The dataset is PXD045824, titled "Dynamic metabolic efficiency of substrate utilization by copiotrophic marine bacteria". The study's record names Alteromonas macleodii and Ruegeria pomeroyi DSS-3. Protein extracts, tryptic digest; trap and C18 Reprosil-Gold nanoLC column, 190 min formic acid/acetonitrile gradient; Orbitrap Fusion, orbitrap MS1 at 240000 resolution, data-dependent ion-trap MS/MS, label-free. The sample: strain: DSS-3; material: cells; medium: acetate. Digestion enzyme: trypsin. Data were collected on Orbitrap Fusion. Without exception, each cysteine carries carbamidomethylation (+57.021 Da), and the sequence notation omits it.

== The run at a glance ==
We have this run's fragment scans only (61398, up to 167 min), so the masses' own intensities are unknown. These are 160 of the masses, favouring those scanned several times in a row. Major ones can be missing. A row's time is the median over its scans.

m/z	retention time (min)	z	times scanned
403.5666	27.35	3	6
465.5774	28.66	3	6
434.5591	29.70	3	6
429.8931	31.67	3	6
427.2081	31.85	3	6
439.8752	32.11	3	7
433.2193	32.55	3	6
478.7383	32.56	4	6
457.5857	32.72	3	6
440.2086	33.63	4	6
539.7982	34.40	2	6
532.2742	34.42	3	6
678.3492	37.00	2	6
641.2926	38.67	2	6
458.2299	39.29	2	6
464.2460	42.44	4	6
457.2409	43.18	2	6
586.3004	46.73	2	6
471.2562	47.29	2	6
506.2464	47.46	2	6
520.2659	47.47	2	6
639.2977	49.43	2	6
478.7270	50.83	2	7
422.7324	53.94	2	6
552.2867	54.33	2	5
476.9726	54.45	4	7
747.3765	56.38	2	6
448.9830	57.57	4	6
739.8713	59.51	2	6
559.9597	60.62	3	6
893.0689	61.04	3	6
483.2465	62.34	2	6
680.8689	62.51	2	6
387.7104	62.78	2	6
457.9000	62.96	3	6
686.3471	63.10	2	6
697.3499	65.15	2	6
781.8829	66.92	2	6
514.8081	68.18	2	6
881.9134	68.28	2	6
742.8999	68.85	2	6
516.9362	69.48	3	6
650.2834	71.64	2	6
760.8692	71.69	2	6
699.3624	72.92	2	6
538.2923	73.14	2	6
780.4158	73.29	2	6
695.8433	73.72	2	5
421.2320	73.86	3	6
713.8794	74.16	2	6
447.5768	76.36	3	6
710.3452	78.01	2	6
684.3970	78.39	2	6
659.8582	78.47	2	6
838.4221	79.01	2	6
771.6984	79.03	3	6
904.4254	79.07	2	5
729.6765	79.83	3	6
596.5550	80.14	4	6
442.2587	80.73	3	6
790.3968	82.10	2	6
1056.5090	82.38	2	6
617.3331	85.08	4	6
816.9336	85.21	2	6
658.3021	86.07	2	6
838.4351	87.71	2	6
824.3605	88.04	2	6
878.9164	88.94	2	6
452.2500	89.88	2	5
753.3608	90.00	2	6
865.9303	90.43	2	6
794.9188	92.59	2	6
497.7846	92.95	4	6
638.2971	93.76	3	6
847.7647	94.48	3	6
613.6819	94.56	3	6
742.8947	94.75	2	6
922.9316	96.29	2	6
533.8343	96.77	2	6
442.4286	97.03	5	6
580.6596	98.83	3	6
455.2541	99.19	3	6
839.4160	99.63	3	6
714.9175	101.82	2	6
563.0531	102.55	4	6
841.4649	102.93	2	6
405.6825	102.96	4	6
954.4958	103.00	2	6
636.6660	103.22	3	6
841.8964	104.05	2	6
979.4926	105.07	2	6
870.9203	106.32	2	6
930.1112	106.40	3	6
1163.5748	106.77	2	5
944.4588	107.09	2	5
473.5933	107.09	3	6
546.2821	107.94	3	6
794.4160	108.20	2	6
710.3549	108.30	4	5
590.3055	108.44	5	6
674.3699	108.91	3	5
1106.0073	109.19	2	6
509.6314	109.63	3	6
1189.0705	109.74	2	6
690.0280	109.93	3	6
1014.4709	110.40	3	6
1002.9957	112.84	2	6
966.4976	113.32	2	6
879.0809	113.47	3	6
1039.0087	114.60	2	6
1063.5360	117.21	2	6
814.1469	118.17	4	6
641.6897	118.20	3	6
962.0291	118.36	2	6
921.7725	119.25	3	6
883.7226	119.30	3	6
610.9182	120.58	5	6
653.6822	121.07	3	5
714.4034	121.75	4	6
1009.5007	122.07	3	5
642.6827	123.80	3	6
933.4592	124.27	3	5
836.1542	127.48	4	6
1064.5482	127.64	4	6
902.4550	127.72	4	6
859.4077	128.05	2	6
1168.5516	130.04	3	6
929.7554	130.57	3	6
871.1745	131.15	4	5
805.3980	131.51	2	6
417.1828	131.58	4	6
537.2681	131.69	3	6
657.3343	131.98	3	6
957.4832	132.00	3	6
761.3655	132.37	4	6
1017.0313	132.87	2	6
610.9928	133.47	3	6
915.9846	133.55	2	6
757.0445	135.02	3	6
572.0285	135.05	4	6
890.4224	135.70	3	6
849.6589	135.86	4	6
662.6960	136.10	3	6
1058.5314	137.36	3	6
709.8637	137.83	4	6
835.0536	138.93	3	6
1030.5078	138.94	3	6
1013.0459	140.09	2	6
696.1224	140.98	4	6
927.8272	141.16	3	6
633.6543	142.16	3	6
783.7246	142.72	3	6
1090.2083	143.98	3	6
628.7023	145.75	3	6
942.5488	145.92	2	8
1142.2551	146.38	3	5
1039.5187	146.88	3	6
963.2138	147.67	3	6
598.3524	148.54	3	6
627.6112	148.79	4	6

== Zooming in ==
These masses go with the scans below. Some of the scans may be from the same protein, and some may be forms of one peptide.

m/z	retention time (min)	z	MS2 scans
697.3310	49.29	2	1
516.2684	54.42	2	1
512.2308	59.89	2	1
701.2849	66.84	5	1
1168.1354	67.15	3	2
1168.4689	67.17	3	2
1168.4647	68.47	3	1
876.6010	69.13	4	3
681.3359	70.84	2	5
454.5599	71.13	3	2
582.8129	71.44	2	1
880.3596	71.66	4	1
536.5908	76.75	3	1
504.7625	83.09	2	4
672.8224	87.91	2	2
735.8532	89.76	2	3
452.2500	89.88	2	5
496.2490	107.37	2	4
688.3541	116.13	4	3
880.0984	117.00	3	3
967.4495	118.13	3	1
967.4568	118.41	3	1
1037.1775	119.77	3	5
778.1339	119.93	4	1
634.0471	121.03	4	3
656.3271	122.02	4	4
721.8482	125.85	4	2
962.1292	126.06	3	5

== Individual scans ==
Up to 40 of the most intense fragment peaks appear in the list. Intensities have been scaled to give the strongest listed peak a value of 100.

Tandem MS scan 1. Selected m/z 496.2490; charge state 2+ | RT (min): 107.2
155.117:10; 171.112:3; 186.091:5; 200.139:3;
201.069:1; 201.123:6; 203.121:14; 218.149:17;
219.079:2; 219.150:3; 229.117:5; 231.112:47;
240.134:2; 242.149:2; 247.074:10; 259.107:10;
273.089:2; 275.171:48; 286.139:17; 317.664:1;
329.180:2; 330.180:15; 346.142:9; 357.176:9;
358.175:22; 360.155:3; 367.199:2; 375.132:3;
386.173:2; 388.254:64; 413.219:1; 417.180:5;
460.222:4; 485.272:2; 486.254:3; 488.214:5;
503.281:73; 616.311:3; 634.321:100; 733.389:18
Labelled peaks: 218.15 [y(2) +AK], 275.17 [y(3) +G], 388.25 [y(4) +L], 503.28 [y(5) +D], 634.32 [y(6) +M], 317.66 [y(6)++], 733.39 [y(7) +V], 367.20 [y(7)++], 259.11 [b(2) +[Gln->pyro-Glu]-QF], 358.18 [b(3) +V], 200.14 [y(2)-H2O], 201.12 [y(2)-NH3], 485.27 [y(5)-H2O], 486.25 [y(5)-NH3], 616.31 [y(6)-H2O], 231.11 [a(2)], 330.18 [a(3)], 171.11 [int(LG)], 219.08 [int(MD-CO)], 229.12 [int(DL)], 242.15 [int(LGA)], 247.07 [int(MD)], 286.14 [int(DLG)], 346.14 [int(VMD)], 357.18 [int(DLGA)], 417.18 [int(MDLG)]
Rank 1: [Gln->pyro-Glu]-QFVMDLGAK 0.99

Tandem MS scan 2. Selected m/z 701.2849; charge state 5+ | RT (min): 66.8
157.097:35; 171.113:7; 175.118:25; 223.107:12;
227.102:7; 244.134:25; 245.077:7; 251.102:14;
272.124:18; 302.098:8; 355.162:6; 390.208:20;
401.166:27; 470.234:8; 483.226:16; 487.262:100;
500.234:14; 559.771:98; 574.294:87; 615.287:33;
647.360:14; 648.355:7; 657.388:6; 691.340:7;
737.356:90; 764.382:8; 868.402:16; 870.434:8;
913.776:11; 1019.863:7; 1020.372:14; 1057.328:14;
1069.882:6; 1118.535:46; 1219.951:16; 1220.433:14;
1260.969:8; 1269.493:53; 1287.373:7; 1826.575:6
Labelled peaks: 175.12 [y(1) +R], 390.21 [y(3) +SQ], 487.26 [y(4) +P], 244.13 [y(4)++], 574.29 [y(5) +S], 737.36 [y(6) +Y], 868.40 [y(7) +M], 483.23 [y(8)++ +P], 157.10 [b(2) +VG], 272.12 [b(3) +D], 401.17 [b(4) +E], 500.23 [b(5) +V], 470.23 [y(4)-NH3], 1260.97 [b(23)-NH3++], 223.11 [int(YS-CO)], 245.08 [int(DE)], 251.10 [int(YS)], 302.10 [int(GDE)]
Rank 1: VGDEVVIHCNQDDGDDEHCNGGDPMYSPSQR 0.90

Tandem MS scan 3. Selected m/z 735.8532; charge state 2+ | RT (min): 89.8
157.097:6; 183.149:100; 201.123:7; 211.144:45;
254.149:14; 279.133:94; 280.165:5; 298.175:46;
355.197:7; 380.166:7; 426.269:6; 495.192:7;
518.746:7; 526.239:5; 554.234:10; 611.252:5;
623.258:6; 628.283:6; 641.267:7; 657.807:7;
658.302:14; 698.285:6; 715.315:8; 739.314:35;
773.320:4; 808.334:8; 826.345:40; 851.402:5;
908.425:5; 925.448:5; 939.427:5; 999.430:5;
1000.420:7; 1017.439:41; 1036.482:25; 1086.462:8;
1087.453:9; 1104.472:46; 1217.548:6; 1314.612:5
Labelled peaks: 279.13 [y(2) +PY], 773.32 [y(7)], 1017.44 [y(9) +PF], 1104.47 [y(10) +S], 1217.55 [y(11) +I], 1314.61 [y(12) +P], 657.81 [y(12)++], 157.10 [b(2) +GV], 254.15 [b(3) +P], 641.27 [y(6)-NH3], 999.43 [y(9)-H2O], 1000.42 [y(9)-NH3], 1086.46 [y(10)-H2O], 1087.45 [y(10)-NH3], 280.17 [int(PIS-H2O)], 298.18 [int(PIS)], 380.17 [int(GHGQ)], 554.23 [int(PFDGH)], 611.25 [int(PFDGHG)]
Rank 1: GVPISPFDGHGQPY 0.99

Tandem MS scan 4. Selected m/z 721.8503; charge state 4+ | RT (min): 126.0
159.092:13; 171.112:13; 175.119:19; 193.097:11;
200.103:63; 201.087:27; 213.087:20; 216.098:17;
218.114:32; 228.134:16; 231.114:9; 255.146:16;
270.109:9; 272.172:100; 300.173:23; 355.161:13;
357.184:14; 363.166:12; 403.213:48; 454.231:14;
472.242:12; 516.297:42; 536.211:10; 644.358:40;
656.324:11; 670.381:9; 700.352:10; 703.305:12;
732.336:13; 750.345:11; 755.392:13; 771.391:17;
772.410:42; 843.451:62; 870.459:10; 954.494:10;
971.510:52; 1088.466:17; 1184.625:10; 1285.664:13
Labelled peaks: 175.12 [y(1) +R], 272.17 [y(2) +P], 403.21 [y(3) +M], 516.30 [y(4) +L], 644.36 [y(5) +Q], 772.41 [y(6) +Q], 843.45 [y(7) +A], 971.51 [y(8) +Q], 1184.63 [y(10) +NV], 1285.66 [y(11) +T], 300.17 [b(2) +IW], 750.35 [b(6)], 255.15 [y(2)-NH3], 755.39 [y(6)-NH3], 954.49 [y(8)-NH3], 732.34 [b(6)-H2O], 1088.47 [b(10)-H2O], 200.10 [int(AQ)], 213.09 [int(PD)], 216.10 [int(TN)], 228.13 [int(VQ)], 270.11 [int(PDG)], 363.17 [int(FTN)], 536.21 [int(WGYE)], 159.09 [W immonium]
Rank 1: IWGYETPDGSFAQFTNVQAQQLMPR 0.99

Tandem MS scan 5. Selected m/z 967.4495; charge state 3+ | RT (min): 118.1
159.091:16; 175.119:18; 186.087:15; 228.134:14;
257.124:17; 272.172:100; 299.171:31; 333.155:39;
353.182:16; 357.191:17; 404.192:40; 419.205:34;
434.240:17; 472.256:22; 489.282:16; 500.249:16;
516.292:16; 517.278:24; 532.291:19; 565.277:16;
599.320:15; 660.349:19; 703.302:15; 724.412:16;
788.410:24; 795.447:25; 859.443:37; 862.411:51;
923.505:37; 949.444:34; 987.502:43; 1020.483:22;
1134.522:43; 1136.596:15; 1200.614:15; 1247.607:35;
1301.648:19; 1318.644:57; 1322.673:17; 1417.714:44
Labelled peaks: 175.12 [y(1) +R], 272.17 [y(2) +P], 419.21 [y(3) +M[Oxidation]], 532.29 [y(4) +L], 660.35 [y(5) +Q], 788.41 [y(6) +Q], 859.44 [y(7) +A], 987.50 [y(8) +Q], 1200.61 [y(10) +NV], 357.19 [b(3) +IWG], 724.41 [y(6)-CH4SO], 795.45 [y(7)-CH4SO], 923.51 [y(8)-CH4SO], 299.17 [int(VQA)], 159.09 [W immonium]
Rank 1: IWGYETPDGSFAQFTNVQAQQLM[Oxidation]PR 0.90

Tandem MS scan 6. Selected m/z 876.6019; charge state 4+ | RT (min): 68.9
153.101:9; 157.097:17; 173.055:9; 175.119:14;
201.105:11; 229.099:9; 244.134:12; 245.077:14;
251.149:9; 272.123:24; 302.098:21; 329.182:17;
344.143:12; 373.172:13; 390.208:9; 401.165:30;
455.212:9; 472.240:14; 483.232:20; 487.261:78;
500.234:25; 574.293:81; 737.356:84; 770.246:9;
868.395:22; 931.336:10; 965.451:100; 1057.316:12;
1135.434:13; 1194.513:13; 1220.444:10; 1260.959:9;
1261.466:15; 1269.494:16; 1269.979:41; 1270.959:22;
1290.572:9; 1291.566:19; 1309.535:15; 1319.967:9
Relative to scan 2, the neutral mass is about 0.99 Da heavier. Recurring here: that scan's y(1), y(3), y(4), y(4)++, y(5), y(6), y(7) and y(8)++.
Labelled peaks: 175.12 [y(1) +R], 390.21 [y(3) +SQ], 487.26 [y(4) +P], 244.13 [y(4)++], 574.29 [y(5) +S], 737.36 [y(6) +Y], 868.40 [y(7) +M], 965.45 [y(8) +P], 483.23 [y(8)++], 1194.51 [y(11) +GGD], 1309.54 [y(12) +N[Deamidated]], 931.34 [y(24)+++], 1135.43 [y(30)+++], 157.10 [b(2) +VG], 272.12 [b(3) +D], 401.17 [b(4) +E], 500.23 [b(5) +V], 1269.98 [b(23)++], 1260.96 [b(23)-H2O++], 1261.47 [b(23)-NH3++], 373.17 [a(4)], 472.24 [a(5)], 173.06 [int(GD)], 201.11 [int(PM-CO)], 229.10 [int(PM)], 245.08 [int(DE)], 251.15 [int(IH)], 302.10 [int(GDE)], 344.14 [int(DEV)]
Rank 1: VGDEVVIHCNQDDGDDEHCN[Deamidated]GGDPMYSPSQR 0.90

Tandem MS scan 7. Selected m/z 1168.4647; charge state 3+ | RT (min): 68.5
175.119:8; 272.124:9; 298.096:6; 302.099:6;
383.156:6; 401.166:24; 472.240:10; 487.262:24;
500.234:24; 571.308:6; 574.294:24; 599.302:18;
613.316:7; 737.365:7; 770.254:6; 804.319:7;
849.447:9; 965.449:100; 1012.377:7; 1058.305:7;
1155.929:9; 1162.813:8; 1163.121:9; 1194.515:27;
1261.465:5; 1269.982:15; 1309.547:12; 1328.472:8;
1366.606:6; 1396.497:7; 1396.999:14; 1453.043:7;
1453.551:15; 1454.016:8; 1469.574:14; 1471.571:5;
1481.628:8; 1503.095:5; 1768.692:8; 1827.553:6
Same neutral mass as scan 6, in a different charge state and at about the same time. The peaks in common include scan 6's b(23)++, y(1), y(4), y(5), y(6), y(8), y(11) and y(12).
Labelled peaks: 175.12 [y(1) +R], 487.26 [y(4) +PSQ], 574.29 [y(5) +S], 737.37 [y(6) +Y], 965.45 [y(8) +PM], 1194.52 [y(11) +GGD], 1309.55 [y(12) +N[Deamidated]], 1469.57 [y(13) +C], 1396.50 [y(24)++], 1453.04 [y(25)++ +I], 272.12 [b(3) +VGD], 401.17 [b(4) +E], 500.23 [b(5) +V], 599.30 [b(6) +V], 849.45 [b(8) +IH], 1366.61 [b(12)], 1481.63 [b(13) +D], 1768.69 [b(16) +GDD], 1269.98 [b(23)++], 383.16 [b(4)-H2O], 1261.47 [b(23)-NH3++], 472.24 [a(5)], 571.31 [a(6)], 298.10 [int(HC)], 302.10 [int(GDE)], 1397.00 [y(24)++ isotope], 1453.55 [y(25)++ isotope]
Rank 1: VGDEVVIHCNQDDGDDEHCN[Deamidated]GGDPMYSPSQR 0.99

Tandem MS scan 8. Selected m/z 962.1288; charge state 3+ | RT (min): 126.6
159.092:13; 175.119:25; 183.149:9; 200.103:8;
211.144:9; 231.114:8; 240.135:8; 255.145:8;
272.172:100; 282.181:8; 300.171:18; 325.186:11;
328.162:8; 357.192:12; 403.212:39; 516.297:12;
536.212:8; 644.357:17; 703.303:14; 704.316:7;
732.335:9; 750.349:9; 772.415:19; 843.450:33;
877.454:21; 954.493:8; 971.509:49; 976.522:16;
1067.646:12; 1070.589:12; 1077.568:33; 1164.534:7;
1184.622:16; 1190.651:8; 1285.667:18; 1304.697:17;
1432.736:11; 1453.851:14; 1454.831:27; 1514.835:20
Same neutral mass as scan 4, at another charge. Shared peaks include scan 4's y(3), y(4), y(5), y(6), y(7), y(8), y(10) and y(11).
Labelled peaks: 175.12 [y(1) +R], 272.17 [y(2) +P], 403.21 [y(3) +M], 516.30 [y(4) +L], 644.36 [y(5) +Q], 772.42 [y(6) +Q], 843.45 [y(7) +A], 971.51 [y(8) +Q], 1184.62 [y(10) +NV], 1285.67 [y(11) +T], 1432.74 [y(12) +F], 300.17 [b(2) +IW], 357.19 [b(3) +G], 750.35 [b(6) +YET], 255.15 [y(2)-NH3], 732.34 [b(6)-H2O], 200.10 [int(AQ)], 328.16 [int(QAQ)], 536.21 [int(WGYE)], 159.09 [W immonium]
Rank 1: IWGYETPDGSFAQFTNVQAQQLMPR 0.99

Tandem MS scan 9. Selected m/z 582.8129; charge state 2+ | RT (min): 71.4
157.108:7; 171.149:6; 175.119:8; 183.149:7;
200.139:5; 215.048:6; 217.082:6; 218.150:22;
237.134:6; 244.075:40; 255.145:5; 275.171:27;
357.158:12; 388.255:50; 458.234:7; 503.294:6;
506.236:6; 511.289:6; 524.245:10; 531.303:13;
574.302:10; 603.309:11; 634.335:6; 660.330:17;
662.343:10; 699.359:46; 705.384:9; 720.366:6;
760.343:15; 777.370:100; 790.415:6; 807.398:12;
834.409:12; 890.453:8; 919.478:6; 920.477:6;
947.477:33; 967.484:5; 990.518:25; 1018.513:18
Relative to scan 1, the neutral mass is about 173.13 Da heavier. Recurring here: that scan's y(2), y(3) and y(4). Shifted by that mass: that scan's b(3) to 531.30 (b(4) here).
Labelled peaks: 218.15 [y(2) +AK], 275.17 [y(3) +G], 388.26 [y(4) +L], 531.30 [b(4)], 662.34 [b(5) +M], 777.37 [b(6) +D], 890.45 [b(7) +L], 947.48 [b(8) +G], 1018.51 [b(9) +A], 200.14 [y(2)-H2O], 760.34 [b(6)-NH3], 919.48 [a(8)], 990.52 [a(9)], 574.30 [precursor-NH3++], 920.48 [a(8) isotope]
Rank 1: RQFVMDLGAK 0.99
Probable second peptide in the scan: VHEGTPVNPLPMQAPR (3+, m/z 581.64): 175.12 [y(1)], 237.13 [b(2)], 524.25 [b(5)], 699.36 [y(6)], 720.37 [b(7)], 834.41 [b(8)]

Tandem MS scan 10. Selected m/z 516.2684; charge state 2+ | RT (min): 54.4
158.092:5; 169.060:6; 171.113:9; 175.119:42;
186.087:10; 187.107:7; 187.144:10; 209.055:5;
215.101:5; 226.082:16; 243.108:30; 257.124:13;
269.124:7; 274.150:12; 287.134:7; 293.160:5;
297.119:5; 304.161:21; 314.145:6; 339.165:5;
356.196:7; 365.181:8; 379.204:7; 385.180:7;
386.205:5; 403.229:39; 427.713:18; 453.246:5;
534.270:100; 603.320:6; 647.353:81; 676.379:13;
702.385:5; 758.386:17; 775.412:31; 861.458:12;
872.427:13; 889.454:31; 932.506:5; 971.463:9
Labelled peaks: 175.12 [y(1) +R], 304.16 [y(2) +E], 403.23 [y(3) +V], 534.27 [y(4) +M], 647.35 [y(5) +L], 775.41 [y(6) +Q], 889.45 [y(7) +N], 257.12 [b(3) +AAN], 385.18 [b(4) +Q], 158.09 [y(1)-NH3], 287.13 [y(2)-NH3], 386.21 [y(3)-NH3], 758.39 [y(6)-NH3], 379.20 [y(6)-H2O++], 872.43 [y(7)-NH3], 186.09 [int(AN)], 243.11 [int(NQ)], 314.15 [int(ANQ)]
Rank 1: AANQLMVER 0.99

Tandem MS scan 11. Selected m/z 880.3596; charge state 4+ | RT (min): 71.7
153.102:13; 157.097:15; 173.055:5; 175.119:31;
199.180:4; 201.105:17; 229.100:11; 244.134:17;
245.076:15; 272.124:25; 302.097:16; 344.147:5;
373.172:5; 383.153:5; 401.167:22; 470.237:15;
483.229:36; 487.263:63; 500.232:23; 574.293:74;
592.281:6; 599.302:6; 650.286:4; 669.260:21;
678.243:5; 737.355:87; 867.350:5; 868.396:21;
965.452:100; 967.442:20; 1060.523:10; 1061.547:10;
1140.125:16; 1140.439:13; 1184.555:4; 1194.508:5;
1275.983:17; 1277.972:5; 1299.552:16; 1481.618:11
Against scan 2, the neutral mass is about 16.02 Da heavier. Shared peaks include scan 2's b(5), y(1), y(4), y(4)++, y(5), y(6), y(7) and y(8)++.
Labelled peaks: 175.12 [y(1) +R], 487.26 [y(4) +PSQ], 244.13 [y(4)++], 574.29 [y(5) +S], 737.36 [y(6) +Y], 868.40 [y(7) +M], 965.45 [y(8) +P], 483.23 [y(8)++], 1194.51 [y(11) +GGD], 1140.44 [y(30)+++], 157.10 [b(2) +VG], 272.12 [b(3) +D], 401.17 [b(4) +E], 500.23 [b(5) +V], 599.30 [b(6) +V], 1481.62 [b(13)], 470.24 [y(4)-NH3], 383.15 [b(4)-H2O], 373.17 [a(4)], 173.06 [int(GD)], 201.11 [int(PM-CO)], 229.10 [int(PM)], 245.08 [int(DE)], 302.10 [int(GDE)], 344.15 [int(DEV)]
Rank 1: VGDEVVIHCNQDDGDDEH[Oxidation]CNGGDPMYSPSQR 0.55; or VGDEVVIH[Oxidation]CNQDDGDDEHCNGGDPMYSPSQR 0.30
Too few site-determining ions to place the modification firmly.

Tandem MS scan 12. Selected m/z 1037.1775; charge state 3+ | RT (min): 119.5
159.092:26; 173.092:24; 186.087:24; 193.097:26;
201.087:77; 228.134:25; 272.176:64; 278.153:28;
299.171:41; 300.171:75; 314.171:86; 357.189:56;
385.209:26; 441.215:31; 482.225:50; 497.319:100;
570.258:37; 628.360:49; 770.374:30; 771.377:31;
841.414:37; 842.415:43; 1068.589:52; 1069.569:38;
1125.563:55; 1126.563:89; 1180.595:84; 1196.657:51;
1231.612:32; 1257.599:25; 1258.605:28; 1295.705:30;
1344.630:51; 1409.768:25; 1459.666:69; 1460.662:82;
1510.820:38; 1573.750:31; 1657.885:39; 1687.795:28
Against scan 4, the neutral mass is about 225.14 Da heavier. Shared peaks include scan 4's b(2). Moved by the same mass: scan 4's y(2) to 497.32 (y(4) here), y(3) to 628.36 (y(5) here), y(7) to 1068.59 (y(9) here), y(8) to 1196.66 (y(10) here), y(10) to 1409.77 (y(12) here).
Labelled peaks: 497.32 [y(4)], 628.36 [y(5) +M], 1068.59 [y(9)], 1196.66 [y(10) +Q], 1409.77 [y(12) +NV], 1510.82 [y(13) +T], 1657.89 [y(14) +F], 1180.60 [y(21)++], 300.17 [b(2) +IW], 357.19 [b(3) +G], 272.18 [a(2)], 299.17 [int(VQA)], 159.09 [W immonium]
Rank 1: IWGYETPDGSFAQFTNVQAQQLMPRPK 0.90

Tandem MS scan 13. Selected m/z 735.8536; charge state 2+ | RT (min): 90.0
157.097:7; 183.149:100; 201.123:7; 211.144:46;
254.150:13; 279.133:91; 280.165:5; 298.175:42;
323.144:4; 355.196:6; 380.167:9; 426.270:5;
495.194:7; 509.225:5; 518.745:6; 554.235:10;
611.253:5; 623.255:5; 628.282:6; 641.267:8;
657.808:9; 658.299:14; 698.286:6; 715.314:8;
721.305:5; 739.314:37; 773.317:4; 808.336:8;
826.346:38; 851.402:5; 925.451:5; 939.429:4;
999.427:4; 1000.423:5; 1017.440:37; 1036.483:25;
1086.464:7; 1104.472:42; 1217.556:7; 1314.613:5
Same precursor as scan 3 and at about the same time. The peaks in common include that scan's b(3), y(2), y(7), y(9), y(10), y(11), y(12) and y(12)++.
Labelled peaks: 279.13 [y(2) +PY], 658.30 [y(6)], 773.32 [y(7) +D], 1017.44 [y(9) +PF], 509.23 [y(9)++], 1104.47 [y(10) +S], 1217.56 [y(11) +I], 1314.61 [y(12) +P], 657.81 [y(12)++], 157.10 [b(2) +GV], 254.15 [b(3) +P], 641.27 [y(6)-NH3], 999.43 [y(9)-H2O], 1000.42 [y(9)-NH3], 1086.46 [y(10)-H2O], 280.17 [int(PIS-H2O)], 298.18 [int(PIS)], 323.14 [int(HGQ)], 380.17 [int(GHGQ)], 554.24 [int(PFDGH)], 611.25 [int(PFDGHG)]
Rank 1: GVPISPFDGHGQPY 0.99

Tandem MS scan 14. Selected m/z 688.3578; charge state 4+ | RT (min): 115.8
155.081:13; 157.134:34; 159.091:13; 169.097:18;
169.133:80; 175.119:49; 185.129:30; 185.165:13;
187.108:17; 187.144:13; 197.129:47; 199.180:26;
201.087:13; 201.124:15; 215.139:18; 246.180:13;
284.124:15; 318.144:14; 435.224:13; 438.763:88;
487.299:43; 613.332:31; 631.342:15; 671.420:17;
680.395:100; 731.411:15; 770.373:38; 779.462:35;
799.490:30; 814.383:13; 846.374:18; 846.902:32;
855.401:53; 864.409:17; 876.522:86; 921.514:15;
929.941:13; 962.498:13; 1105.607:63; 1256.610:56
Labelled peaks: 246.18 [y(2) +VK], 680.40 [y(6)], 779.46 [y(7) +V], 876.52 [y(8) +P], 438.76 [y(8)++], 613.33 [b(6)], 1256.61 [b(11)], 770.37 [b(14)++ +PGE], 864.41 [b(16)++ +ST], 169.10 [b(2)-NH3], 855.40 [b(16)-H2O++], 155.08 [int(PG)], 169.13 [int(PV-CO)], 187.11 [int(VS)], 197.13 [int(PV)], 284.12 [int(PGE)], 435.22 [int(VSTF)], 631.34 [int(PVSTFV)]
Rank 1: KGVNVDMVFEHPGESTFPVSTFVVK 0.90

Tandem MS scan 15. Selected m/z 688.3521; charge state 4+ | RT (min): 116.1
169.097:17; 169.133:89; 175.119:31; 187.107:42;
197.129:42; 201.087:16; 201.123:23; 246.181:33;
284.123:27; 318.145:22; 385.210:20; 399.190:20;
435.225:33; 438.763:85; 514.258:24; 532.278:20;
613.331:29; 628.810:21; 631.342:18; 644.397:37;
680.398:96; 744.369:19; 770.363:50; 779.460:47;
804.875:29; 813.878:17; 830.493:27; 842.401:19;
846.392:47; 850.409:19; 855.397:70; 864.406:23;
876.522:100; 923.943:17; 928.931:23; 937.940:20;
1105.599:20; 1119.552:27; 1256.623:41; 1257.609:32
Same precursor as scan 14 and at about the same time. Shared peaks include that scan's b(11), b(14)++, b(16)++, y(2), y(6), y(7), y(8) and y(8)++.
Labelled peaks: 246.18 [y(2) +VK], 680.40 [y(6)], 779.46 [y(7) +V], 876.52 [y(8) +P], 438.76 [y(8)++], 613.33 [b(6)], 744.37 [b(7) +M], 1119.55 [b(10) +VFE], 1256.62 [b(11) +H], 628.81 [b(11)++], 770.36 [b(14)++ +PGE], 813.88 [b(15)++ +S], 864.41 [b(16)++ +T], 937.94 [b(17)++ +F], 169.10 [b(2)-NH3], 804.88 [b(15)-H2O++], 855.40 [b(16)-H2O++], 928.93 [b(17)-H2O++], 169.13 [int(PV-CO)], 187.11 [int(VS)], 197.13 [int(PV)], 284.12 [int(PGE)], 385.21 [int(PVST)], 435.23 [int(VSTF)], 532.28 [int(PVSTF)], 631.34 [int(PVSTFV)]
Rank 1: KGVNVDMVFEHPGESTFPVSTFVVK 0.90

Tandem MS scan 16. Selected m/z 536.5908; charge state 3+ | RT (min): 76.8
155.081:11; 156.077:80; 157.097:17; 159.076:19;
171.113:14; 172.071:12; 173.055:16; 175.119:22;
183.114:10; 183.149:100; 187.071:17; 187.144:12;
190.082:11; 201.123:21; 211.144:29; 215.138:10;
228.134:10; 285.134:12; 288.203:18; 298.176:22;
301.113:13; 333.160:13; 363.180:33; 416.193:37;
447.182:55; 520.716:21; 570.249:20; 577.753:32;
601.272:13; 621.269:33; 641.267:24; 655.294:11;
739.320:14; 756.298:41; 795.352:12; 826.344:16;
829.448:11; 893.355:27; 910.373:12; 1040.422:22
Compared with scan 13, the neutral mass is about 137.06 Da heavier. Shared peaks include that scan's b(2). Moved by the same mass, divided by the ion's charge: that scan's y(2) to 416.19 (y(3) here), y(6) to 795.35 (y(7) here), y(7) to 910.37 (y(8) here), y(9)++ to 577.75 (y(10)++ here).
Labelled peaks: 156.08 [y(1) +H], 416.19 [y(3) +PY], 601.27 [y(5) +GQ], 795.35 [y(7) +GH], 910.37 [y(8) +D], 577.75 [y(10)++ +PF], 621.27 [y(11)++ +S], 157.10 [b(2) +GV], 893.36 [y(8)-NH3], 447.18 [y(8)-NH3++], 1040.42 [y(9)-NH3], 520.72 [y(9)-NH3++], 298.18 [int(PIS)]
Rank 1: GVPISPFDGHGQPYH 0.99

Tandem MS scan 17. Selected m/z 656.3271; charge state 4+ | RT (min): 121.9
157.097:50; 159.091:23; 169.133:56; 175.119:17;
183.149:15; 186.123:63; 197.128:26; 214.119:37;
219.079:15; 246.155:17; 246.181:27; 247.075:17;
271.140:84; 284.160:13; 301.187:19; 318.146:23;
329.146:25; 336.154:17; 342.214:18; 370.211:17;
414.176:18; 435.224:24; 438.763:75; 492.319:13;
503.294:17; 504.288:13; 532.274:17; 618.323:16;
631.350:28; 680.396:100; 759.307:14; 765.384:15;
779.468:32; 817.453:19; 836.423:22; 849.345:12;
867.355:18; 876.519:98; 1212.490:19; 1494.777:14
Relative to scan 15, this peptide measures about 128.10 Da lighter. Recurring here: that scan's y(2), y(6), y(7), y(8) and y(8)++.
Labelled peaks: 246.18 [y(2) +VK], 492.32 [y(4) +FV], 680.40 [y(6) +ST], 779.47 [y(7) +V], 876.52 [y(8) +P], 438.76 [y(8)++], 1494.78 [y(14)], 157.10 [b(2) +GV], 271.14 [b(3) +N], 370.21 [b(4) +V], 503.29 [y(9)-H2O++], 342.21 [a(4)], 169.13 [int(PV-CO)], 186.12 [int(VN-CO)], 197.13 [int(PV)], 214.12 [int(VN)], 219.08 [int(DM-CO)], 247.08 [int(DM)], 284.16 [int(PVS)], 318.15 [int(STF-H2O)], 329.15 [int(NVD)], 336.15 [int(STF)], 414.18 [int(FEH)], 435.22 [int(VSTF)], 532.27 [int(PVSTF)]
Rank 1: GVNVDMVFEHPGESTFPVSTFVVK 0.90

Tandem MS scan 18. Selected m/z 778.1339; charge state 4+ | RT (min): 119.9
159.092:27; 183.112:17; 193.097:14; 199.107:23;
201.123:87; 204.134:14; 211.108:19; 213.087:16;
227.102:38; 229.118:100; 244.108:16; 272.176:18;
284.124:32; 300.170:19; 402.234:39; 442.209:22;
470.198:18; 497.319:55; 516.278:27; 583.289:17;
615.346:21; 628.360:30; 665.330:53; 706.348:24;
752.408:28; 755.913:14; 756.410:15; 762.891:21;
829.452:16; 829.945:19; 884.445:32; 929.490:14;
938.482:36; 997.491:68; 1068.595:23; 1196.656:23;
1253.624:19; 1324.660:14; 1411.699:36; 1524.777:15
The same neutral mass as scan 12, in a different charge state and at about the same time. The peaks in common include scan 12's b(2), y(4), y(5), y(9) and y(10).
Labelled peaks: 497.32 [y(4)], 628.36 [y(5) +M], 1068.60 [y(9)], 1196.66 [y(10) +Q], 755.91 [y(13)++ +TNV], 829.45 [y(14)++ +F], 300.17 [b(2) +IW], 272.18 [a(2)], 159.09 [W immonium], 756.41 [y(13)++ isotope]
Rank 1: IWGYETPDGSFAQFTNVQAQQLMPRPK 0.90
Probable second peptide in the scan: EVLPEGWLSADTVWHVNPTGK (3+, m/z 779.06): 204.13 [y(2)], 229.12 [b(2)], 402.23 [y(4)], 516.28 [y(5)], 615.35 [y(6)], 752.41 [y(7)], 938.48 [y(8)], 1253.62 [y(11)], 1324.66 [y(12)], 1411.70 [y(13)], 1524.78 [y(14)]

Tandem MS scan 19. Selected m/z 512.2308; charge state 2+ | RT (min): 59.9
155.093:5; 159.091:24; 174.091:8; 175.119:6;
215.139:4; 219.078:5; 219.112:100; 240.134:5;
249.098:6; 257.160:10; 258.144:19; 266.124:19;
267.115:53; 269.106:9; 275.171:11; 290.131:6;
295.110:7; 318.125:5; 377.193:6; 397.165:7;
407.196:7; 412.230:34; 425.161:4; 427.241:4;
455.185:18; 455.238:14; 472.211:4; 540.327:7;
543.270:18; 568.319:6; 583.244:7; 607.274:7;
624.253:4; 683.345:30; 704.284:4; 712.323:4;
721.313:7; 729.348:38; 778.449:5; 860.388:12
Labelled peaks: 275.17 [y(2) +QK], 412.23 [y(3) +H], 543.27 [y(4) +M], 729.35 [y(5) +W], 860.39 [y(6) +M], 295.11 [b(2) +YM], 257.16 [y(2)-H2O], 258.14 [y(2)-NH3], 712.32 [y(5)-NH3], 267.12 [a(2)], 266.12 [int(HQ)], 269.11 [int(MH)], 290.13 [int(MW-CO)], 318.13 [int(MW)], 397.17 [int(MHQ)], 455.19 [int(WMH)], 583.24 [int(WMHQ)], 159.09 [W immonium]
Rank 1: YMWMHQK 0.99

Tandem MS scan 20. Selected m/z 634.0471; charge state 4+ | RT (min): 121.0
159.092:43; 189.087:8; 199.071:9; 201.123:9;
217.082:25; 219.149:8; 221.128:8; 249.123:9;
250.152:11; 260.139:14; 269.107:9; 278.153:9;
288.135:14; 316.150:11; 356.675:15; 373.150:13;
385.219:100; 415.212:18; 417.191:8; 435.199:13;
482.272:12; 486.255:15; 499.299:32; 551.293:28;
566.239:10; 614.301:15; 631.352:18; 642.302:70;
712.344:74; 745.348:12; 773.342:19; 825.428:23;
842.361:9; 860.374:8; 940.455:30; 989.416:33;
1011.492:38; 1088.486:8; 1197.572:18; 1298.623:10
Labelled peaks: 278.15 [y(2) +MK], 415.21 [y(3) +H], 712.34 [y(6) +PEA], 356.68 [y(6)++], 825.43 [y(7) +L], 940.46 [y(8) +D], 1011.49 [y(9) +A], 1197.57 [y(10) +W], 1298.62 [y(11) +T], 385.22 [b(3) +RLD], 482.27 [b(4) +P], 642.30 [b(5) +C], 773.34 [b(6) +M], 860.37 [b(7) +S], 989.42 [b(8) +E], 1088.49 [b(9) +V], 842.36 [b(7)-H2O], 745.35 [a(6)], 189.09 [int(SE-CO)], 199.07 [int(SE-H2O)], 217.08 [int(SE)], 221.13 [int(FT-CO)], 249.12 [int(FT)], 260.14 [int(TW-CO)], 269.11 [int(HM)], 288.14 [int(TW)], 316.15 [int(SEV)], 373.15 [int(WAD)], 417.19 [int(FTW-H2O)], 435.20 [int(FTW)], 566.24 [int(PEAHM)], 159.09 [W immonium]
Rank 1: RLDPCMSEVFTWADLPEAHMK 0.99

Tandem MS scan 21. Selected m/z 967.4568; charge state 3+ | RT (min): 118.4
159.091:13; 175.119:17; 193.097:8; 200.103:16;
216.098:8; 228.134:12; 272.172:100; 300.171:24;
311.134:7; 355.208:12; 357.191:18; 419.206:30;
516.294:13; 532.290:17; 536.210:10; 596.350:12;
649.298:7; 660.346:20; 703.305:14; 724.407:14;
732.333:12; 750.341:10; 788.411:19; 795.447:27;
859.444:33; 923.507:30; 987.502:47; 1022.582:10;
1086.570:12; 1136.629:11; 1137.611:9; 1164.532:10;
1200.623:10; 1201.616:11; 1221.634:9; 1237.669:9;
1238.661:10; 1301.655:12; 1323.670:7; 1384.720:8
Same precursor as scan 5 and at about the same time. Recurring here: scan 5's y(2), y(3), y(4), y(5), y(6), y(7), y(8) and y(10).
Labelled peaks: 175.12 [y(1) +R], 272.17 [y(2) +P], 419.21 [y(3) +M[Oxidation]], 532.29 [y(4) +L], 660.35 [y(5) +Q], 788.41 [y(6) +Q], 859.44 [y(7) +A], 987.50 [y(8) +Q], 1086.57 [y(9) +V], 1200.62 [y(10) +N], 1301.66 [y(11) +T], 300.17 [b(2) +IW], 357.19 [b(3) +G], 649.30 [b(5) +YE], 750.34 [b(6) +T], 355.21 [y(3)-CH4SO], 596.35 [y(5)-CH4SO], 724.41 [y(6)-CH4SO], 795.45 [y(7)-CH4SO], 923.51 [y(8)-CH4SO], 1237.67 [y(11)-CH4SO], 732.33 [b(6)-H2O], 200.10 [int(AQ)], 216.10 [int(TN)], 228.13 [int(VQ)], 536.21 [int(WGYE)], 159.09 [W immonium]
Rank 1: IWGYETPDGSFAQFTNVQAQQLM[Oxidation]PR 0.99

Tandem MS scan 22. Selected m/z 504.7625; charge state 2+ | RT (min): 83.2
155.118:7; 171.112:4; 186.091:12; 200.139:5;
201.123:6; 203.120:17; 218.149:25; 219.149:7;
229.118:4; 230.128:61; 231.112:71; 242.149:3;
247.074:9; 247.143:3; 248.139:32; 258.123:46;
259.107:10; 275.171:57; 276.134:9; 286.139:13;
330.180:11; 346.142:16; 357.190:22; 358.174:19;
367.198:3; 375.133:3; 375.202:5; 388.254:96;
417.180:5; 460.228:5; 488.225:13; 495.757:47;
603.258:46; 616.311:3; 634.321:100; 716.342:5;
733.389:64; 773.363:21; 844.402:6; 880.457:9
Against scan 1, the neutral mass is about 17.03 Da heavier. Shared peaks include that scan's y(2), y(3), y(4), y(6), y(7) and y(7)++. Shifted by that mass: that scan's b(2) to 276.13, b(3) to 375.20.
Labelled peaks: 218.15 [y(2) +AK], 275.17 [y(3) +G], 388.25 [y(4) +L], 634.32 [y(6) +MD], 733.39 [y(7) +V], 367.20 [y(7)++], 880.46 [y(8) +F], 276.13 [b(2) +QF], 375.20 [b(3) +V], 200.14 [y(2)-H2O], 201.12 [y(2)-NH3], 616.31 [y(6)-H2O], 258.12 [b(2)-H2O], 259.11 [b(2)-NH3], 357.19 [b(3)-H2O], 358.17 [b(3)-NH3], 603.26 [b(5)-H2O], 716.34 [b(6)-H2O], 773.36 [b(7)-H2O], 844.40 [b(8)-H2O], 248.14 [a(2)], 495.76 [precursor-H2O++], 171.11 [int(LG)], 219.15 [int(FV-CO)], 229.12 [int(DL)], 242.15 [int(LGA)], 247.07 [int(MD)], 247.14 [int(FV)], 286.14 [int(DLG)], 346.14 [int(VMD)], 417.18 [int(MDLG)]
Rank 1: QFVMDLGAK 0.99

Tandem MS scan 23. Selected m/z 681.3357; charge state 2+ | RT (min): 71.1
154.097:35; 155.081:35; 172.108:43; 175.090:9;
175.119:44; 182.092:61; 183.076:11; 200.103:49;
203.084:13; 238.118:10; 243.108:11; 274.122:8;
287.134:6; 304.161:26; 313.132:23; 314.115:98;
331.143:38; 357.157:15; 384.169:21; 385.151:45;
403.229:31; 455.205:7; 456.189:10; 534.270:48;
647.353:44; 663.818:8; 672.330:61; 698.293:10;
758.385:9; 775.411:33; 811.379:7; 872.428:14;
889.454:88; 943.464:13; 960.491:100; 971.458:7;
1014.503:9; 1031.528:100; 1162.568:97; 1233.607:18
Compared with scan 10, this peptide measures about 330.13 Da heavier. The peaks in common include that scan's y(1), y(2), y(3), y(4), y(5), y(6) and y(7).
Labelled peaks: 175.12 [y(1) +R], 304.16 [y(2) +E], 403.23 [y(3) +V], 534.27 [y(4) +M], 647.35 [y(5) +L], 775.41 [y(6) +Q], 889.45 [y(7) +N], 960.49 [y(8) +A], 1031.53 [y(9) +A], 1162.57 [y(10) +M], 1233.61 [y(11) +A], 200.10 [b(2) +QA], 331.14 [b(3) +M], 287.13 [y(2)-NH3], 758.39 [y(6)-NH3], 872.43 [y(7)-NH3], 943.46 [y(8)-NH3], 1014.50 [y(9)-NH3], 182.09 [b(2)-H2O], 183.08 [b(2)-NH3], 313.13 [b(3)-H2O], 314.12 [b(3)-NH3], 384.17 [b(4)-H2O], 385.15 [b(4)-NH3], 455.21 [b(5)-H2O], 456.19 [b(5)-NH3], 698.29 [b(7)-NH3], 811.38 [b(8)-NH3], 172.11 [a(2)], 672.33 [precursor-H2O++], 175.09 [int(AM-CO)], 203.08 [int(AM)], 243.11 [int(NQ)], 274.12 [int(AMA)]
Rank 1: QAMAANQLMVER 0.99

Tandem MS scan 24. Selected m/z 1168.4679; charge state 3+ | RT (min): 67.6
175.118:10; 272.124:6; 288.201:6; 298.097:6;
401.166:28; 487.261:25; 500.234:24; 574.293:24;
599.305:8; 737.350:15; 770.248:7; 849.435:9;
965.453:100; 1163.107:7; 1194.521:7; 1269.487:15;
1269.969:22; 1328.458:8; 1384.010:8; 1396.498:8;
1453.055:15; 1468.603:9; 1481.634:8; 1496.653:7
The same neutral mass as scan 6, in a different charge state. The peaks in common include that scan's b(5), b(23)++, y(1), y(4), y(5), y(6), y(8) and y(11).
Labelled peaks: 175.12 [y(1) +R], 487.26 [y(4) +PSQ], 574.29 [y(5) +S], 737.35 [y(6) +Y], 965.45 [y(8) +PM], 1194.52 [y(11) +GGD], 1396.50 [y(24)++], 1453.06 [y(25)++ +I], 272.12 [b(3) +VGD], 401.17 [b(4) +E], 500.23 [b(5) +V], 599.31 [b(6) +V], 849.44 [b(8) +IH], 1481.63 [b(13)], 1269.97 [b(23)++], 1384.01 [b(25)++ +PM], 298.10 [int(HC)]
Rank 1: VGDEVVIHCNQDDGDDEHCN[Deamidated]GGDPMYSPSQR 0.60; or VGDEVVIHCN[Deamidated]QDDGDDEHCNGGDPMYSPSQR 0.15
Too few site-determining ions to place the modification firmly.

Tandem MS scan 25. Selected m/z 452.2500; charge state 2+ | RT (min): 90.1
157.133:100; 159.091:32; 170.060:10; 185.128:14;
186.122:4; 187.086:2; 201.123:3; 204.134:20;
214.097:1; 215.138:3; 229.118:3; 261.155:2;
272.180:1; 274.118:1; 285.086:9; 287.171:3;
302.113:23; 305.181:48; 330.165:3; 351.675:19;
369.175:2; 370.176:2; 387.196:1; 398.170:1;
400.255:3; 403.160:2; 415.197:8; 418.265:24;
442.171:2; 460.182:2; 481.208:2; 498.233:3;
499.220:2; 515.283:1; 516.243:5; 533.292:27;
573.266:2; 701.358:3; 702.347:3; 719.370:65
Labelled peaks: 204.13 [y(2) +GK], 305.18 [y(3) +T], 418.27 [y(4) +I], 533.29 [y(5) +D], 719.37 [y(6) +W], 185.13 [b(2) +AI], 186.12 [y(2)-H2O], 287.17 [y(3)-H2O], 400.26 [y(4)-H2O], 201.12 [y(4)-NH3++], 515.28 [y(5)-H2O], 701.36 [y(6)-H2O], 702.35 [y(6)-NH3], 351.68 [y(6)-NH3++], 157.13 [a(2)], 215.14 [int(IT)], 229.12 [int(DI)], 274.12 [int(WD-CO)], 302.11 [int(WD)], 330.17 [int(DIT)], 415.20 [int(IWD)], 516.24 [int(WDIT)], 159.09 [W immonium]
Rank 1: AIWDITGK 0.99

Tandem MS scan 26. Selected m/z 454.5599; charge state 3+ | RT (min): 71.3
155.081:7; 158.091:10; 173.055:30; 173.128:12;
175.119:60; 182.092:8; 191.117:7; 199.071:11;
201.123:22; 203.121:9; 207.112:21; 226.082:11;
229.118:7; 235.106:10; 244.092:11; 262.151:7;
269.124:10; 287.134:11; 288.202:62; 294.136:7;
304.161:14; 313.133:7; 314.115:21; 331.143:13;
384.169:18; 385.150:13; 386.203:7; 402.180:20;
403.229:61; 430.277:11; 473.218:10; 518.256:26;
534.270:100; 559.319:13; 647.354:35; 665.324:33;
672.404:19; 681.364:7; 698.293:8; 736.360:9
The same neutral mass as scan 23, in a different charge state and at about the same time. The peaks in common include that scan's b(3), y(1), y(2), y(3), y(4) and y(5).
Labelled peaks: 175.12 [y(1) +R], 304.16 [y(2) +E], 403.23 [y(3) +V], 534.27 [y(4) +M], 647.35 [y(5) +L], 331.14 [b(3) +QAM], 402.18 [b(4) +A], 473.22 [b(5) +A], 158.09 [y(1)-NH3], 287.13 [y(2)-NH3], 386.20 [y(3)-NH3], 182.09 [b(2)-H2O], 313.13 [b(3)-H2O], 314.12 [b(3)-NH3], 384.17 [b(4)-H2O], 385.15 [b(4)-NH3], 698.29 [b(7)-NH3], 201.12 [int(VE-CO)], 229.12 [int(VE)]
Rank 1: QAMAANQLMVER 0.99
Probable second peptide in the scan: DGAFDDLR (2+, m/z 454.71): 173.06 [b(2)], 244.09 [b(3)], 288.20 [y(2)], 518.26 [y(4)], 665.32 [y(5)], 736.36 [y(6)]

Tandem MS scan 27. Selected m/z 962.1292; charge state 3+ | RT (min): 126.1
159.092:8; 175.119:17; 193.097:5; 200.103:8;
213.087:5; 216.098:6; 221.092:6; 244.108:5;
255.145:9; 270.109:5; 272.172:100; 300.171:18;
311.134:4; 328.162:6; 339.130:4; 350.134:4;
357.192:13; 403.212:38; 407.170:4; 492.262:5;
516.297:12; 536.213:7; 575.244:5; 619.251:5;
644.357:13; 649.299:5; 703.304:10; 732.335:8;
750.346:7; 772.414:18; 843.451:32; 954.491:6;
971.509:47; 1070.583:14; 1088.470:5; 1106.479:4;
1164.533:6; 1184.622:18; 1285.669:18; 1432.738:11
Same precursor as scan 8. The peaks in common include scan 8's y(4), y(5), y(6), y(7), y(8), y(10), y(11) and y(12).
Labelled peaks: 175.12 [y(1) +R], 272.17 [y(2) +P], 403.21 [y(3) +M], 516.30 [y(4) +L], 644.36 [y(5) +Q], 772.41 [y(6) +Q], 843.45 [y(7) +A], 971.51 [y(8) +Q], 1070.58 [y(9) +V], 1184.62 [y(10) +N], 1285.67 [y(11) +T], 1432.74 [y(12) +F], 300.17 [b(2) +IW], 357.19 [b(3) +G], 649.30 [b(5) +YE], 750.35 [b(6) +T], 1106.48 [b(10)], 255.15 [y(2)-NH3], 954.49 [y(8)-NH3], 732.34 [b(6)-H2O], 1088.47 [b(10)-H2O], 193.10 [int(GY-CO)], 200.10 [int(AQ)], 213.09 [int(PD)], 216.10 [int(TN)], 221.09 [int(GY)], 244.11 [int(WG)], 270.11 [int(PDG)], 328.16 [int(QAQ)], 350.13 [int(GYE)], 407.17 [int(WGY)], 536.21 [int(WGYE)], 575.24 [int(PDGSFA)], 159.09 [W immonium]
Rank 1: IWGYETPDGSFAQFTNVQAQQLMPR 0.99

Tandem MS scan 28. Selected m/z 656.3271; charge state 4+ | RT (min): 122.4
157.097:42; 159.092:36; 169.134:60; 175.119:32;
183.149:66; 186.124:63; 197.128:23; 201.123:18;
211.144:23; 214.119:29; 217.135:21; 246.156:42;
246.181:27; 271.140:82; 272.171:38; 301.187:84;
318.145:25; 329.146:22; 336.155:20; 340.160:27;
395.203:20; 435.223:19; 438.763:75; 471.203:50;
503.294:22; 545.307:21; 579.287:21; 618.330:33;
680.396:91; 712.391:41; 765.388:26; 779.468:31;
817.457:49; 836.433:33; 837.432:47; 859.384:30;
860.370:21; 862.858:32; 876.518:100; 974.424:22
Same precursor as scan 17. Shared peaks include scan 17's b(2), b(3), y(2), y(6), y(7), y(8) and y(8)++.
Labelled peaks: 246.18 [y(2) +VK], 680.40 [y(6)], 779.47 [y(7) +V], 876.52 [y(8) +P], 438.76 [y(8)++], 157.10 [b(2) +GV], 271.14 [b(3) +N], 503.29 [y(9)-H2O++], 974.42 [b(9)-NH3], 318.15 [int(STF-H2O)], 329.15 [int(NVD)], 336.16 [int(STF)], 435.22 [int(VSTF)]
Rank 1: GVNVDMVFEHPGESTFPVSTFVVK 0.90

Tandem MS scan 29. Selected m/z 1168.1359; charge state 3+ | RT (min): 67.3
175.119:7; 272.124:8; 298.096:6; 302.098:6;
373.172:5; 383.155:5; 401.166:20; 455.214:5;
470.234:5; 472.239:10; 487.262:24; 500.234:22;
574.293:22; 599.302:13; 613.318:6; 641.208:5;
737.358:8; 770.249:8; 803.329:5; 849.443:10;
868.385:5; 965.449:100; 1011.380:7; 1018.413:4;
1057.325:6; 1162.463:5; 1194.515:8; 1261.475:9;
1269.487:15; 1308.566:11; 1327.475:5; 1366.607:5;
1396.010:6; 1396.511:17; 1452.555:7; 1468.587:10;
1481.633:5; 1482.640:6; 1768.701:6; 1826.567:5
Same neutral mass as scan 2, in a different charge state and at about the same time. Shared peaks include that scan's b(3), b(4), b(5), y(1), y(4), y(5), y(6) and y(7).
Labelled peaks: 175.12 [y(1) +R], 487.26 [y(4) +PSQ], 574.29 [y(5) +S], 737.36 [y(6) +Y], 868.39 [y(7) +M], 965.45 [y(8) +P], 1194.52 [y(11) +GGD], 1308.57 [y(12) +N], 1468.59 [y(13) +C], 803.33 [y(14)++ +H], 1011.38 [y(18)++], 1327.48 [y(23)++], 1396.01 [y(24)++ +H], 1452.56 [y(25)++ +I], 272.12 [b(3) +VGD], 401.17 [b(4) +E], 500.23 [b(5) +V], 599.30 [b(6) +V], 849.44 [b(8) +IH], 1366.61 [b(12)], 1481.63 [b(13) +D], 1768.70 [b(16) +GDD], 1269.49 [b(23)++], 470.23 [y(4)-NH3], 383.16 [b(4)-H2O], 373.17 [a(4)], 472.24 [a(5)], 1162.46 [precursor-NH3+++], 298.10 [int(HC)], 302.10 [int(GDE)], 1396.51 [y(24)++ isotope], 1482.64 [b(13) isotope]
Rank 1: VGDEVVIHCNQDDGDDEHCNGGDPMYSPSQR 0.99

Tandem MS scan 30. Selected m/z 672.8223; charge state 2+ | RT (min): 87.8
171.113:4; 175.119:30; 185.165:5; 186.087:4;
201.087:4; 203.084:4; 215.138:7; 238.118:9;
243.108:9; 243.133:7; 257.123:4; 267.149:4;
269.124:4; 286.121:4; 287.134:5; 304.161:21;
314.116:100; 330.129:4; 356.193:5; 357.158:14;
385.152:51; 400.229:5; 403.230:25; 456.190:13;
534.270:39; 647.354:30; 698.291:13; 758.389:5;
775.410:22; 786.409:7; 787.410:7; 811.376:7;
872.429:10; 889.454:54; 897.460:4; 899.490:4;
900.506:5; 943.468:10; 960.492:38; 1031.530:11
Compared with scan 23, the neutral mass is about 17.03 Da lighter. The peaks in common include scan 23's y(2), y(3), y(4), y(5), y(6), y(7), y(8) and y(9). Moved by the same mass: that scan's b(3) to 314.12.
Labelled peaks: 175.12 [y(1) +R], 304.16 [y(2) +E], 403.23 [y(3) +V], 534.27 [y(4) +M], 647.35 [y(5) +L], 775.41 [y(6) +Q], 889.45 [y(7) +N], 960.49 [y(8) +A], 1031.53 [y(9) +A], 314.12 [b(3) +[Gln->pyro-Glu]-QAM], 385.15 [b(4) +A], 456.19 [b(5) +A], 698.29 [b(7) +NQ], 811.38 [b(8) +L], 287.13 [y(2)-NH3], 758.39 [y(6)-NH3], 872.43 [y(7)-NH3], 943.47 [y(8)-NH3], 286.12 [a(3)], 357.16 [a(4)], 186.09 [int(AN)], 203.08 [int(AM)], 243.11 [int(NQ)], 257.12 [int(AAN)], 356.19 [int(NQL)]
Rank 1: [Gln->pyro-Glu]-QAMAANQLMVER 0.99

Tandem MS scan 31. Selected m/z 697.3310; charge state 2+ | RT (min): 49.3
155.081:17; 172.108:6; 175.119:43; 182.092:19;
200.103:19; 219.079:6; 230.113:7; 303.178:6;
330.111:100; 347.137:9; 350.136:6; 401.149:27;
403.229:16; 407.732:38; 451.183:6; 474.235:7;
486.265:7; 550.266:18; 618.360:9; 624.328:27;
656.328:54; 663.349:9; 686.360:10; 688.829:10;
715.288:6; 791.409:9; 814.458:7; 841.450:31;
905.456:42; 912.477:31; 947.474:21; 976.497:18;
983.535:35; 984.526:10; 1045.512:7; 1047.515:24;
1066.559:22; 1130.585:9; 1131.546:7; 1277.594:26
Against scan 23, the neutral mass is about 31.99 Da heavier. Shared peaks include scan 23's b(2), y(1) and y(3).
Labelled peaks: 175.12 [y(1) +R], 403.23 [y(3) +VE], 550.27 [y(4) +M[Oxidation]], 663.35 [y(5) +L], 791.41 [y(6) +Q], 905.46 [y(7) +N], 976.50 [y(8) +A], 1047.52 [y(9) +A], 200.10 [b(2) +QA], 347.14 [b(3) +M[Oxidation]], 486.27 [y(4)-CH4SO], 841.45 [y(7)-CH4SO], 182.09 [b(2)-H2O], 330.11 [b(3)-NH3], 401.15 [b(4)-NH3], 172.11 [a(2)], 219.08 [int(AM[Oxidation])]
Rank 1: QAM[Oxidation]AANQLM[Oxidation]VER 0.99

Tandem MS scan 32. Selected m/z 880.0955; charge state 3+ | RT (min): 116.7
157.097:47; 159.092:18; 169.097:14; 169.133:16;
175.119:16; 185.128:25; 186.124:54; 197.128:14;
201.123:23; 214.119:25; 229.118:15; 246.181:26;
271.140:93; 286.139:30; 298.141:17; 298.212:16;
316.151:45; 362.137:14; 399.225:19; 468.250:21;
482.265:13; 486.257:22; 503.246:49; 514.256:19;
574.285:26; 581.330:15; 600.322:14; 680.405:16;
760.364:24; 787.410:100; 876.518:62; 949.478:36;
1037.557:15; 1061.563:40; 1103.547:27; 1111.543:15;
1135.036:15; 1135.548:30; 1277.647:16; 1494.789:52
Compared with scan 17, this peptide measures about 15.99 Da heavier. Recurring here: that scan's b(2), b(3), y(2), y(8) and y(14).
Labelled peaks: 246.18 [y(2) +VK], 876.52 [y(8)], 1494.79 [y(14)], 1135.04 [y(20)++], 157.10 [b(2) +GV], 271.14 [b(3) +N], 362.14 [int(VDM[Oxidation])], 1135.55 [y(20)++ isotope]
Rank 1: GVNVDM[Oxidation]VFEHPGESTFPVSTFVVK 0.90

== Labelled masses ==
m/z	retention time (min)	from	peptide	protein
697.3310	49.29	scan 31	QAM[Oxidation]AANQLM[Oxidation]VER	ccrA
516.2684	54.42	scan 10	AANQLMVER	ccrA
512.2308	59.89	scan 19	YMWMHQK	ccrA
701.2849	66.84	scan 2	VGDEVVIHCNQDDGDDEHCNGGDPMYSPSQR	ccrA
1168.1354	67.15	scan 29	VGDEVVIHCNQDDGDDEHCNGGDPMYSPSQR	ccrA
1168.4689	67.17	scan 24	VGDEVVIHCNQDDGDDEHCN[Deamidated]GGDPMYSPSQR (uncertain)	ccrA, if the peptide is right
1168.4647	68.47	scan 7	VGDEVVIHCNQDDGDDEHCN[Deamidated]GGDPMYSPSQR	ccrA
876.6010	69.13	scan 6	VGDEVVIHCNQDDGDDEHCN[Deamidated]GGDPMYSPSQR	ccrA
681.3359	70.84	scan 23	QAMAANQLMVER	ccrA
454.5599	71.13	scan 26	QAMAANQLMVER	ccrA
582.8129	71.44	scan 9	RQFVMDLGAK	ccrA
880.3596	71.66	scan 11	VGDEVVIHCNQDDGDDEH[Oxidation]CNGGDPMYSPSQR (site uncertain)	ccrA
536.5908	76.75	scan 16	GVPISPFDGHGQPYH	ccrA
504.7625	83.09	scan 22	QFVMDLGAK	ccrA
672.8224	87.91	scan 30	[Gln->pyro-Glu]-QAMAANQLMVER	ccrA
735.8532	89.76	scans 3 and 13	GVPISPFDGHGQPY	ccrA
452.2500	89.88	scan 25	AIWDITGK	ccrA
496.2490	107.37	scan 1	[Gln->pyro-Glu]-QFVMDLGAK	ccrA
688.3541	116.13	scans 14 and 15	KGVNVDMVFEHPGESTFPVSTFVVK	ccrA
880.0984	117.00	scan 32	GVNVDM[Oxidation]VFEHPGESTFPVSTFVVK	ccrA
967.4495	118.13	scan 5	IWGYETPDGSFAQFTNVQAQQLM[Oxidation]PR	ccrA
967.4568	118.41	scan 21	IWGYETPDGSFAQFTNVQAQQLM[Oxidation]PR	ccrA
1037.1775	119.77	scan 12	IWGYETPDGSFAQFTNVQAQQLMPRPK	ccrA
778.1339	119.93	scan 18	IWGYETPDGSFAQFTNVQAQQLMPRPK	ccrA
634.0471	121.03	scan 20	RLDPCMSEVFTWADLPEAHMK	ccrA
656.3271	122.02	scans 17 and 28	GVNVDMVFEHPGESTFPVSTFVVK	ccrA
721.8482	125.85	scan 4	IWGYETPDGSFAQFTNVQAQQLMPR	ccrA
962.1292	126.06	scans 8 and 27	IWGYETPDGSFAQFTNVQAQQLMPR	ccrA

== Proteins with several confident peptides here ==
- Scans 1, 2, 3, 4, 5, 6, 7, 8, 9, 10, 11, 12, 13, 14, 15, 16, 17, 18, 19, 20, 21, 22, 23, 25, 26, 27, 28, 29, 30, 31 and 32: 14 peptides of Crotonyl-CoA reductase (ccrA, Q5LXF6). These scans cover residues 86-100, 122-179, 248-257, 292-323, 345-351 and 363-395 of its 428 residues. Scan 24 may belong here too.